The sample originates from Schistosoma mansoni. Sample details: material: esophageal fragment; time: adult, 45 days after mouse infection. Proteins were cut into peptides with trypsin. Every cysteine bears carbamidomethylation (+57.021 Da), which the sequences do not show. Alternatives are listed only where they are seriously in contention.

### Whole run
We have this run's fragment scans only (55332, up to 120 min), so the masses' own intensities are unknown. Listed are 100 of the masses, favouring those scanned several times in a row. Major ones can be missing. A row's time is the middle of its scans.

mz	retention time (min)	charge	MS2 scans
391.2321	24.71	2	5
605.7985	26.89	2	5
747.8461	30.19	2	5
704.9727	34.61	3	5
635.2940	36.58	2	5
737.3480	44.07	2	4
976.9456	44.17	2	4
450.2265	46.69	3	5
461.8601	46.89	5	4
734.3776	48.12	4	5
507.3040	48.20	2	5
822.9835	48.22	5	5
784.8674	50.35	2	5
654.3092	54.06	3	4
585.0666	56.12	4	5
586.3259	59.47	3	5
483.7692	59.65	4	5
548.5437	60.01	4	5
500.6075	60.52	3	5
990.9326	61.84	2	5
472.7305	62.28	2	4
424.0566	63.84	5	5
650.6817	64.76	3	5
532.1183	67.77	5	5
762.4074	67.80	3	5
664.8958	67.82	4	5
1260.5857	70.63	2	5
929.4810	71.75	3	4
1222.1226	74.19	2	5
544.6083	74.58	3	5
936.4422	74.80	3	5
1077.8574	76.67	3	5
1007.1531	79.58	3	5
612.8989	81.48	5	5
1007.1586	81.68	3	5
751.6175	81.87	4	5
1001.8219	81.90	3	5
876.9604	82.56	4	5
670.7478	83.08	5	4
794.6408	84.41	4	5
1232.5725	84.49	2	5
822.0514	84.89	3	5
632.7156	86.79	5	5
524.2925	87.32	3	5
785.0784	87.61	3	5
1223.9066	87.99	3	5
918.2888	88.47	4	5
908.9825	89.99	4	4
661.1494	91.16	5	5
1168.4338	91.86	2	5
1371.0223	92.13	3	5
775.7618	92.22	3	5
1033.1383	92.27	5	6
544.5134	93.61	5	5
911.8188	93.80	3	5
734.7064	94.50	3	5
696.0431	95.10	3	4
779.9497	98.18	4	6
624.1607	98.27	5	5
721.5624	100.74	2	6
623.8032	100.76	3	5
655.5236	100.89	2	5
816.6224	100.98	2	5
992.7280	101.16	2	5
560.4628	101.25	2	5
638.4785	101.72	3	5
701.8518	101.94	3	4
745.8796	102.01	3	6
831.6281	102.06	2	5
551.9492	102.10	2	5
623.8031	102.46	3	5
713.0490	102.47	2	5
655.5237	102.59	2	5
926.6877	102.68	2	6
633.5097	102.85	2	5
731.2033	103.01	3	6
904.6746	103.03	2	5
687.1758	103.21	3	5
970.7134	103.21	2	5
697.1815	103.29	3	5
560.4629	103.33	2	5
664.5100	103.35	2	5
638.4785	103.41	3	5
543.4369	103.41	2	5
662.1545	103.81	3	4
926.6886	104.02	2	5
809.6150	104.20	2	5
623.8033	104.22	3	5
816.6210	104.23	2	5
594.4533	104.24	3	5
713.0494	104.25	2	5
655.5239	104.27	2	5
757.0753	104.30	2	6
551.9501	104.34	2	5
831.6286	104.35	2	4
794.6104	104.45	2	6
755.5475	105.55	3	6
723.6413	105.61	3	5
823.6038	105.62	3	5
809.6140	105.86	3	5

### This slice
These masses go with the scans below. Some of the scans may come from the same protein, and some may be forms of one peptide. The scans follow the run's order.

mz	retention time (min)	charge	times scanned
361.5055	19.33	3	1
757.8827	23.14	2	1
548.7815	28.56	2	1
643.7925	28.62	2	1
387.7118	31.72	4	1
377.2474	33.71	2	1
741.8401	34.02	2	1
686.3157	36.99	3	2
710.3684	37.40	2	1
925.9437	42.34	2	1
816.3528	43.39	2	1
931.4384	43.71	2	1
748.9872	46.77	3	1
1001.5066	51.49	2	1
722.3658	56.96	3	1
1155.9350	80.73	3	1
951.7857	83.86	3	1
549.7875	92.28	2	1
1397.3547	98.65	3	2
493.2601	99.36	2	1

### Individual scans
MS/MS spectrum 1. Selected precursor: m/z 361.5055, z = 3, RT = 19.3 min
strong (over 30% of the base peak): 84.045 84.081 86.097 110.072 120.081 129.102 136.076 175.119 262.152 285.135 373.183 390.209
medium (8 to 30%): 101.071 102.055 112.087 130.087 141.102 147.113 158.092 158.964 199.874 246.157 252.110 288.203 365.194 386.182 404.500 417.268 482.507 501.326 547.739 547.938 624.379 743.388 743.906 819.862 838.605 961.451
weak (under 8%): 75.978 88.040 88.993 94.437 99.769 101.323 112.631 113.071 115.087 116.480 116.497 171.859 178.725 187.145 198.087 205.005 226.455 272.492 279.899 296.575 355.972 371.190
Sequence: FHTYGSQSR
ID confidence: 0.95
Fragment matches:
ion	m/z
immonium H	110.072
b2	285.135
immonium Y	136.076
y1	175.119
immonium F	120.081
y2	262.152
immonium Q-NH3	84.045
y3-NH3	373.183
y3	390.209
immonium Q	101.071
y1-NH3	158.092
b3	386.182
immonium R-NH3	112.087

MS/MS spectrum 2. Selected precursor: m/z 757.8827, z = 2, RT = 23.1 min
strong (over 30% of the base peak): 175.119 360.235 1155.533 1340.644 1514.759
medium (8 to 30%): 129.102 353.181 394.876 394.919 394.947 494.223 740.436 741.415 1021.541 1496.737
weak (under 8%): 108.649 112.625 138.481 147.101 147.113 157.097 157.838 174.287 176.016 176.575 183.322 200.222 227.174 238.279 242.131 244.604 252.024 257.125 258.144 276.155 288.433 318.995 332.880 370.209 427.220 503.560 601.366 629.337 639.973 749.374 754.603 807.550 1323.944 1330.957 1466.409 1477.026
Sequence: no confident match

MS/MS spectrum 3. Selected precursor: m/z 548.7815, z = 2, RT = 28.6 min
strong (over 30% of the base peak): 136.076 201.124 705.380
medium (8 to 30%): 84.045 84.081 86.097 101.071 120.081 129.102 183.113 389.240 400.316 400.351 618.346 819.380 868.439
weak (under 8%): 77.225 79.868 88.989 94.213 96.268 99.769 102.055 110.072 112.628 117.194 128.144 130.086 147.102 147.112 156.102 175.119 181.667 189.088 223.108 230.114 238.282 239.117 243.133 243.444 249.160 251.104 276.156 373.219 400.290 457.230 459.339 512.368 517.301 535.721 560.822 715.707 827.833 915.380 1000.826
Sequence: EVYSTQIEK
ID confidence: 0.99
Fragment matches:
ion	m/z
immonium Y	136.076
a2	201.124
y6	705.380
y7	868.439
immonium L/I	86.097
y5	618.346
immonium K-NH3	84.081
y3	389.240
y1-H2O	129.102
immonium E-H2O	84.045
immonium Q	101.071
y1	147.112
y2	276.156
y4	517.301
internal TQ	230.114
y1-NH3	130.086
internal YS	251.104
a1	102.055
internal IE	243.133
internal YS-CO	223.108
internal ST	189.088

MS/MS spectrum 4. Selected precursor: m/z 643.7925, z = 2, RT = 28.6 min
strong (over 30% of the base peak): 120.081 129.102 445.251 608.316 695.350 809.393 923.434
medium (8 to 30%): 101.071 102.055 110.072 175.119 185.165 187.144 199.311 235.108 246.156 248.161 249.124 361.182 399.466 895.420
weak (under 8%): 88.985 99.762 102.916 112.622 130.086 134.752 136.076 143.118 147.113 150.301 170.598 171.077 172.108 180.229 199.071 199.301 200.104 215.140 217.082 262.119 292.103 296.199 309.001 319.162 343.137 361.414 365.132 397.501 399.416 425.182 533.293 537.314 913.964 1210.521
Sequence: ESFNNSYAQAR
ID confidence: 0.99
Fragment matches:
ion	m/z
immonium F	120.081
y8	923.434
y7	809.393
y6	695.350
y5	608.316
y4	445.251
y1	175.119
internal SF	235.108
immonium Q	101.071
y2	246.156
a1	102.055
b2-H2O	199.071
internal FN	262.119
immonium Y	136.076
internal AQ	200.104
internal AQ-CO	172.108
b2	217.082

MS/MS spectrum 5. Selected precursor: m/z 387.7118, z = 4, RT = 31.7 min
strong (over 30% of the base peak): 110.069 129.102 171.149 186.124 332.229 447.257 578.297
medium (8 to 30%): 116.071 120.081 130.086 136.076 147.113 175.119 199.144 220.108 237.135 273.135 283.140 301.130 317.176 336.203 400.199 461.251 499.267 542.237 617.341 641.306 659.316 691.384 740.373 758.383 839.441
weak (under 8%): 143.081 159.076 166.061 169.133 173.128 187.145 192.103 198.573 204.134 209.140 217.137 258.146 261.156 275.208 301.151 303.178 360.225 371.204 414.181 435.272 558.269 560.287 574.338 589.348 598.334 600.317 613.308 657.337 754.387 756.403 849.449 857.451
Sequence: VVVHYTGTLMDGKK
ID confidence: 0.99
Fragment matches:
ion	m/z
y1-H2O	129.102
y5	578.297
y4	447.257
a2	171.149
immonium H	110.069
y3	332.229
internal GK	186.124
y1	147.113
internal VVH	336.203
immonium Y	136.076
internal HY	301.130
internal VH	237.135
y1-NH3	130.086
y6	691.384
internal VHY	400.199
b2	199.144
internal VVHY	499.267
b8-H2O	839.441
internal HY-CO	273.135
internal DGK	301.151
y2	275.208
b4	435.272
y8	849.449
b5	598.334
b8	857.451
internal VH-CO	209.140
y5-H2O	560.287
internal TG	159.076
b7	756.403

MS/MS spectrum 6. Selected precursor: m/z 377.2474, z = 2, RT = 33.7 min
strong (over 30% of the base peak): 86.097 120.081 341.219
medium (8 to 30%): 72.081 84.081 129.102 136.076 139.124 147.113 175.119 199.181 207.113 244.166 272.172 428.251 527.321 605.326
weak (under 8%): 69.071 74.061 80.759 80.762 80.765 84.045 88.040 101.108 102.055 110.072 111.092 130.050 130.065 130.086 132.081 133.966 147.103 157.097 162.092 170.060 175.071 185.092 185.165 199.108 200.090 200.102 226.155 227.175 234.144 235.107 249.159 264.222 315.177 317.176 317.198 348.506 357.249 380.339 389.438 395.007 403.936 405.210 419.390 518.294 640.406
Sequence: LLVSPPK
ID confidence: 0.99
Fragment matches:
ion	m/z
immonium L/I	86.097
y3	341.219
a2	199.181
y2	244.166
immonium K-NH3	84.081
immonium V	72.081
y1-H2O	129.102
y4	428.251
y5	527.321
y1	147.113
b2	227.175
y1-NH3	130.086
internal SP	185.092
y6	640.406
y2-H2O	226.155
immonium K	101.108
internal SP-CO	157.097

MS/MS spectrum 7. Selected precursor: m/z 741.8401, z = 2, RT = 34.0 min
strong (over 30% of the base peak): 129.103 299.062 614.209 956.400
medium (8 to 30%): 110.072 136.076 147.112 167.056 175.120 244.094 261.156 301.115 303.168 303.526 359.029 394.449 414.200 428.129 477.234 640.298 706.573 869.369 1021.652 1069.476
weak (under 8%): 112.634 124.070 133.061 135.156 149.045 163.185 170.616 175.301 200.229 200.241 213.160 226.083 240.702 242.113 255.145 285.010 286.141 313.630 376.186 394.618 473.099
Sequence: IGDQLSNDYTDNK
ID confidence: 0.99
Fragment matches:
ion	m/z
y8	956.400
y1-H2O	129.103
internal GDQ	301.115
y5	640.298
y1	147.112
y4	477.234
y7	869.369
y9	1069.476
y2	261.156
immonium Y	136.076
b4	414.200
y3	376.186
b3	286.141

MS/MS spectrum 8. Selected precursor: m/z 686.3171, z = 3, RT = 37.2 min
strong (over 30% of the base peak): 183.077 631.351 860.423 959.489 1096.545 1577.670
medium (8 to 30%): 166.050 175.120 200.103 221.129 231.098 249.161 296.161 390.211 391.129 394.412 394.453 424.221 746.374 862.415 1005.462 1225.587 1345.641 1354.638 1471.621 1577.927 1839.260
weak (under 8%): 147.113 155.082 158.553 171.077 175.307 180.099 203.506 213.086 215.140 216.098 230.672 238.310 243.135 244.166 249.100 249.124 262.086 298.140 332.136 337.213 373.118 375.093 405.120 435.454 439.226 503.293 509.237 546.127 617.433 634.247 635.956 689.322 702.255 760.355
Sequence: AQCTELEEHVNDQLQSR
ID confidence: 0.99
Fragment matches:
ion	m/z
y7	860.423
y8	959.489
y9	1096.545
b2-NH3	183.077
y5	631.351
b2	200.103
y11	1354.638
internal CTE	391.129
y1	175.120
y10	1225.587
internal TE	231.098
y6	746.374
y3	390.211
internal CT	262.086
internal QS	216.098
internal EL-CO	215.140
y4	503.293
internal LEEH	509.237
internal CTE-H2O	373.118
a3	332.136
internal TE-H2O	213.086
internal EL	243.135

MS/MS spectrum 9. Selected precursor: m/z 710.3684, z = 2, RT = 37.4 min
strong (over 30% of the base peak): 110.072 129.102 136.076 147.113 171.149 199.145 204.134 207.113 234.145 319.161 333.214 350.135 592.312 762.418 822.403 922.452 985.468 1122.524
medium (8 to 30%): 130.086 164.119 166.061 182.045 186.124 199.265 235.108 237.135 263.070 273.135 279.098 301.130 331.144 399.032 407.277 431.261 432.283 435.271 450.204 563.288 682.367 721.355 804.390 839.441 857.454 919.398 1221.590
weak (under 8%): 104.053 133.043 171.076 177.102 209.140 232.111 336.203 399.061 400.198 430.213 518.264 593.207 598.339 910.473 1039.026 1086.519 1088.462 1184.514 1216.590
Compared with scan 5, this peptide measures about 128.10 Da lighter. The peaks in common include that scan's b2, b4, b5, b8 and y1. Shifted by that mass: scan 5's y3 to 204.134 (y2 here), y4 to 319.161 (y3 here), y5 to 450.204 (y4 here), y6 to 563.288 (y5 here), y8 to 721.355 (y7 here).
Sequence: VVVHYTGTLMDGK
ID confidence: 0.99
Fragment matches:
ion	m/z
y9	985.468
immonium H	110.072
immonium Y	136.076
y8	822.403
y1-H2O	129.102
y2	204.134
b2	199.145
y10	1122.524
a2	171.149
y1	147.113
y3	319.161
internal VH	237.135
y7	721.355
internal HY	301.130
y1-NH3	130.086
b4	435.271
y4	450.204
y5	563.288
b8-H2O	839.441
a4	407.277
y2-H2O	186.124
internal HY-CO	273.135
y8-H2O	804.390
b8	857.454
y11	1221.590
internal VVH	336.203
internal VH-CO	209.140
b5	598.339
internal VHY	400.198
immonium M	104.053

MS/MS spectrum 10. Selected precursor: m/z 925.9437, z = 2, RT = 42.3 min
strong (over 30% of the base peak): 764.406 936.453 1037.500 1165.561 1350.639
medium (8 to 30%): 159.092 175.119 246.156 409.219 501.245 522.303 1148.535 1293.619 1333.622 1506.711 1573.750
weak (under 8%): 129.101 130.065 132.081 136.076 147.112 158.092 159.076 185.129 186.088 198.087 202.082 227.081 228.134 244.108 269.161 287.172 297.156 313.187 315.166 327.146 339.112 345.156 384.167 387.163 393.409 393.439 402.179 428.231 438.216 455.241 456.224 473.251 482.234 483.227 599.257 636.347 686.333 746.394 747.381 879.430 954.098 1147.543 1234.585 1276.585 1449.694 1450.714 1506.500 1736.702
Sequence: WGTGVGQQTGDQNLYAR
ID confidence: 0.99
Fragment matches:
ion	m/z
y12	1350.639
y9	1037.500
y8	936.453
y10	1165.561
y6	764.406
y12-NH3	1333.622
y10-NH3	1148.535
y11	1293.619
immonium W	159.092
y3	409.219
y1	175.119
y4	522.303
y2	246.156
b5	501.245
y11-NH3	1276.585
a5	473.251
y10-H2O	1147.543
b2	244.108
b3	345.156
y5	636.347
internal GTGV	315.166
internal GQ	186.088
y6-NH3	747.381
y7	879.430
b4-H2O	384.167
internal GT	159.076
b4	402.179
immonium Y	136.076
internal NL	228.134
b3-H2O	327.146
y1-NH3	158.092

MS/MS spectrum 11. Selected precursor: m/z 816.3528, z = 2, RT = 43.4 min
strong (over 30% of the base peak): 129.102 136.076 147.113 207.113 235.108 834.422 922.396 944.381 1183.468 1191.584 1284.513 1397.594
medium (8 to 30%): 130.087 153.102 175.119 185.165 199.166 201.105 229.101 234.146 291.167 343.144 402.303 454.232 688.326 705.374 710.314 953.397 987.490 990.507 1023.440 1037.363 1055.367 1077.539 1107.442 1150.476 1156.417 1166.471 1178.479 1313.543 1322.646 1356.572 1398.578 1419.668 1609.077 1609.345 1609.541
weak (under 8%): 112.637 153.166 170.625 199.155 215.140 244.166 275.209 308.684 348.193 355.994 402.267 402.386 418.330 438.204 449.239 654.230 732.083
Sequence: AYLTCTPDYAYGSK with a sodium ion in place of a proton (+21.982 Da) (unlocalised)
ID confidence: 0.90
Fragment matches:
ion	m/z
y11	1284.513
immonium Y	136.076
a2	207.113
y1-H2O	129.102
y10	1183.468
b2	235.108
y8	922.396
b8	944.381
y1	147.113
y12	1397.594
y9	1023.440
b12	1398.578
y4	454.232
y3	291.167
y1-NH3	130.087
b6	710.314
y6	688.326
b10	1178.479
b9	1107.442
y2	234.146
b3	348.193
internal LT	215.140
b4	449.239

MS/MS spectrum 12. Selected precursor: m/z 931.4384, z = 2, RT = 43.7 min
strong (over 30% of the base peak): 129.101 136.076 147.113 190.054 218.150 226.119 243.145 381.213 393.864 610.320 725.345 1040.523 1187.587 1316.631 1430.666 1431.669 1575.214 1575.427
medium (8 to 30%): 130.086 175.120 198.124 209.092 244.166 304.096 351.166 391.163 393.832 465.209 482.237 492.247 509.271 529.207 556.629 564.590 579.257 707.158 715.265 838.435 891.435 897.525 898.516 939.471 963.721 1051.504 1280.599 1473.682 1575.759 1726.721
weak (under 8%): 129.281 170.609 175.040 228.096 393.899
Sequence: [+42.0106]-M[+15.9949]NKNEFTTIDTQYAK
ID confidence: 0.99
Fragment matches:
ion	m/z
y5	610.320
b1	190.054
y1-H2O	129.101
y9	1040.523
y11	1316.631
y6	725.345
y3	381.213
internal NK	243.145
y10	1187.587
y1	147.113
y12 iso1	1431.669
y2	218.150
immonium Y	136.076
y12	1430.666
y1-NH3	130.086
y7	838.435
b4-NH3	529.207
y8	939.471
y4-NH3	492.247
y4	509.271
b4-CH4SO	482.237
b2	304.096
internal NEF	391.163

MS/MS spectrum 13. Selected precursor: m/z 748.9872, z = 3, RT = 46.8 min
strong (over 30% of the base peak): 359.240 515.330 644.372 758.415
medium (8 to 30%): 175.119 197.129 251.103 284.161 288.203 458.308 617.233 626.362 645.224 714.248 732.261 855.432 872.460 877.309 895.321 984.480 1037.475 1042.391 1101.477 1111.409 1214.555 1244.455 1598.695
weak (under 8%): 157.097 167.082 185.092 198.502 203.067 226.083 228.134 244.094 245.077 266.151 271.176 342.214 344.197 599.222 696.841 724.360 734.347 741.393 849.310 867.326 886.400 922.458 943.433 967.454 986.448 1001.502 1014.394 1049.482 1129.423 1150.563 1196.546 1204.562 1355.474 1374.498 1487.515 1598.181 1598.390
Sequence: DYNDHSYFSDENNEGVALR
ID confidence: 0.99
Fragment matches:
ion	m/z
y5	515.330
y3	359.240
y6	644.372
y7	758.415
a2	251.103
b7	895.321
y1	175.119
b8	1042.391
y8	872.460
b7-H2O	877.309
y8-NH3	855.432
b6	732.261
y9-NH3	984.480
a5	617.233
b5	645.224
y4	458.308
b10	1244.455
b6-H2O	714.248
b9-H2O	1111.409
y6-H2O	626.362
y2	288.203
b9	1129.423
a8	1014.394
internal SD	203.067
y7-NH3	741.393
internal EN-H2O	226.083
internal DE	245.077
internal GV	157.097
y2-NH3	271.176
internal EN	244.094
y3-NH3	342.214
internal GVA	228.134
a7	867.326
b11-H2O	1355.474
y9	1001.502

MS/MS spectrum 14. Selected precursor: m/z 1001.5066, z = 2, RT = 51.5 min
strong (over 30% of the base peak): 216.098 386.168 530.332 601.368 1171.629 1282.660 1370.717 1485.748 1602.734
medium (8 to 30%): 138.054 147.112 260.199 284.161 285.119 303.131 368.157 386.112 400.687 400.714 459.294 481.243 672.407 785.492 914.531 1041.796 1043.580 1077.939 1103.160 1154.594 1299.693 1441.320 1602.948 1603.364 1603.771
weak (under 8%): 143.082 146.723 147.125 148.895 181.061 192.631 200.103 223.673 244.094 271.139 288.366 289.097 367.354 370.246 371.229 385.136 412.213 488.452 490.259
Sequence: SQSTIDAQQEELAAAAQLK
ID confidence: 0.99
Fragment matches:
ion	m/z
y14	1485.748
b2	216.098
y13	1370.717
y11	1171.629
y5	530.332
y6	601.368
b4-H2O	386.168
y12-NH3	1282.660
y4	459.294
y7	672.407
y12	1299.693
y9	914.531
y10	1043.580
y8	785.492
y11-NH3	1154.594
b3	303.131
y2	260.199
b3-H2O	285.119
y1	147.112
internal AAQ	271.139
y3-H2O	370.246
y3-NH3	371.229
internal AA	143.082
internal AQ	200.103

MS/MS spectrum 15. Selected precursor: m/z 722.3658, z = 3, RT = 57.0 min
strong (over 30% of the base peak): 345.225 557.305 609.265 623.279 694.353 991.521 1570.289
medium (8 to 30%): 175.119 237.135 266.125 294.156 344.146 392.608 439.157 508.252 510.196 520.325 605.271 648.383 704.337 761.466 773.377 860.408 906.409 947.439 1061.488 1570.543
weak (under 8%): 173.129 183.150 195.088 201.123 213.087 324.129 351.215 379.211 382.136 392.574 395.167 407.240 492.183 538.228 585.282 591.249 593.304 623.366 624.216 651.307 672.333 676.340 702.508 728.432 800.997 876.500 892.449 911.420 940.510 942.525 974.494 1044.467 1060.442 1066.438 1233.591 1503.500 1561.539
Sequence: VHGLLQLDDLNSSTDPDGLR
ID confidence: 0.99
Fragment matches:
ion	m/z
y5	557.305
y3	345.225
b9	991.521
y9	947.439
b6	648.383
y10	1061.488
b5	520.325
y7	773.377
y8	860.408
y1	175.119
b2	237.135
b3	294.156
b7	761.466
internal LDD	344.146
b8	876.500
y6	672.333
internal HG	195.088
b4	407.240
internal DP	213.087
y10-NH3	1044.467
b9-NH3	974.494

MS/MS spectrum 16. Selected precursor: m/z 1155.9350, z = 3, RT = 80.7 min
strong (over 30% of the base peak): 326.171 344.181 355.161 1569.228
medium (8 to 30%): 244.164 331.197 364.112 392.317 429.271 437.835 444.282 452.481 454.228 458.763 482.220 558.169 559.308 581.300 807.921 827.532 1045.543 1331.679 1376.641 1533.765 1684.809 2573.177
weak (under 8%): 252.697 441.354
Sequence: ITEIPQEVSTLQTLEHLNLFNNCIVDISPK
ID confidence: 0.60
Fragment matches:
ion	m/z
b3-H2O	326.171
b3	344.181
internal PQE	355.161
y2	244.164
y5	559.308
internal PQEV	454.228
y4	444.282
y13	1533.765
y9	1045.543
y3	331.197

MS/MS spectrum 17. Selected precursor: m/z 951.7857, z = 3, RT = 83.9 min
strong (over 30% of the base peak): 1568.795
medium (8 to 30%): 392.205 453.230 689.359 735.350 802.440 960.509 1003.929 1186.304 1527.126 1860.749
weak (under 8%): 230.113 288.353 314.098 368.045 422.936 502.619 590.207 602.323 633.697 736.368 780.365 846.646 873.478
Sequence: QSDEFVEQLHSMSDLFSAISEQAVR
ID confidence: 0.60
Fragment matches:
ion	m/z
y7	802.440
y6	689.359
y9	960.509
y8	873.478
y5	602.323
b5-NH3	590.207
b3-NH3	314.098

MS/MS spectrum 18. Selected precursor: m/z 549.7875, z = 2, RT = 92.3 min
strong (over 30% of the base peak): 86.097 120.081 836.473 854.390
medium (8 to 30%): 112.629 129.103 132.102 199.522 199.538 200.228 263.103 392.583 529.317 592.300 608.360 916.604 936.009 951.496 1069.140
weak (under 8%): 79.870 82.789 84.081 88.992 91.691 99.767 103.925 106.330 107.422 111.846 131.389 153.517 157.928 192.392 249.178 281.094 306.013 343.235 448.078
Sequence: FDVELIDIL plus a sodium ion in place of a proton (+21.982 Da), site not determined
ID confidence: 0.90
Fragment matches:
ion	m/z
immonium L/I	86.097
immonium F	120.081
b7	854.390
y7	836.473
y8	951.496
y5	608.360
b2	263.103
y1	132.102

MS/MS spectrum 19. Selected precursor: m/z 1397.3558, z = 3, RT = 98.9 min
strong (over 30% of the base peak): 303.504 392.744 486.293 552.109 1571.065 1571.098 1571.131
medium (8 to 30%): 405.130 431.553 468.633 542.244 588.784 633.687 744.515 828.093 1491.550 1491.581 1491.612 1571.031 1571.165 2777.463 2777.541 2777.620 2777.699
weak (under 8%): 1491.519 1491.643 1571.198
Sequence: none found

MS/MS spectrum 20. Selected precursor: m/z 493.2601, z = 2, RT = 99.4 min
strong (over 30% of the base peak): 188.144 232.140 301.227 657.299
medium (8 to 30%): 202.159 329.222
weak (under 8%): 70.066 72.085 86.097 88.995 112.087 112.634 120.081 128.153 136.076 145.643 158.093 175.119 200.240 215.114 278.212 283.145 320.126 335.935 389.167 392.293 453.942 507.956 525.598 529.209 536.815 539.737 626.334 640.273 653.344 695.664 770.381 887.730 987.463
Sequence: no reliable match

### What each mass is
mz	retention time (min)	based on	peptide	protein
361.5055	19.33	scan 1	FHTYGSQSR	Nuclear pore complex protein (A0A5K4F7R6)
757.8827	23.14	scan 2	unassigned	-
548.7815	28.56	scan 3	EVYSTQIEK	Plectin (A0A5K4F5Q6)
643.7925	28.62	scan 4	ESFNNSYAQAR	Plectin (A0A5K4F5Q6)
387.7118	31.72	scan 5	VVVHYTGTLMDGKK	peptidylprolyl isomerase (Q8MTB4)
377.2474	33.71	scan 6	LLVSPPK	MFS domain-containing protein (A0A3Q0KP03)
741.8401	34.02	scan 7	IGDQLSNDYTDNK	Plectin (A0A5K4F5Q6)
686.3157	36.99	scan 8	AQCTELEEHVNDQLQSR	Plectin (A0A5K4F5Q6)
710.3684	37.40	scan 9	VVVHYTGTLMDGK	peptidylprolyl isomerase (Q8MTB4)
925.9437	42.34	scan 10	WGTGVGQQTGDQNLYAR	MFS domain-containing protein (A0A3Q0KP03)
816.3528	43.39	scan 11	AYLTCTPDYAYGSK with a sodium ion in place of a proton (+21.982 Da); the site is not settled	peptidylprolyl isomerase (Q8MTB4)
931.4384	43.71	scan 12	[+42.0106]-M[+15.9949]NKNEFTTIDTQYAK	MFS domain-containing protein (A0A3Q0KP03)
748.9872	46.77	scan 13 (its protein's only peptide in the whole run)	DYNDHSYFSDENNEGVALR	Putative 6-phosphofructo-2-kinase/fructose-2,6-bisphosph at ase (G4VSL5) (rests on one peptide)
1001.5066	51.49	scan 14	SQSTIDAQQEELAAAAQLK	MFS domain-containing protein (A0A3Q0KP03)
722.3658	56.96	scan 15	VHGLLQLDDLNSSTDPDGLR	Plectin (A0A5K4F5Q6)
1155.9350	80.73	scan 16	ITEIPQEVSTLQTLEHLNLFNNCIVDISPK (uncertain)	Ras suppressor protein 1 (A0A5K4FEG8), if the peptide is right
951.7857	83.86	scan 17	QSDEFVEQLHSMSDLFSAISEQAVR (uncertain)	Plectin (A0A5K4F5Q6), if the peptide is right
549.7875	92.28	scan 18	FDVELIDIL with a sodium ion in place of a proton (+21.982 Da) (unlocalised)	peptidylprolyl isomerase (Q8MTB4)
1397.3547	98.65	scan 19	unassigned	-
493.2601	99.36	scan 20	unassigned	-

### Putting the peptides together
- Scans 3, 4, 7, 8 and 15: 5 peptides of Plectin (A0A5K4F5Q6). These scans cover residues 1189-1205, 1270-1289, 3442-3454, 3652-3662 and 5026-5034 of its 7271 residues. Scan 17 may belong here too.
- Scans 5, 9, 11 and 18: 4 peptides of peptidylprolyl isomerase (Q8MTB4). These scans cover residues 23-36, 73-86 and 100-108 of its 108 residues.
- Scans 6, 10, 12 and 14: 4 peptides of MFS domain-containing protein (A0A3Q0KP03). These scans cover residues 1-15, 200-206, 212-228 and 460-478 of its 729 residues.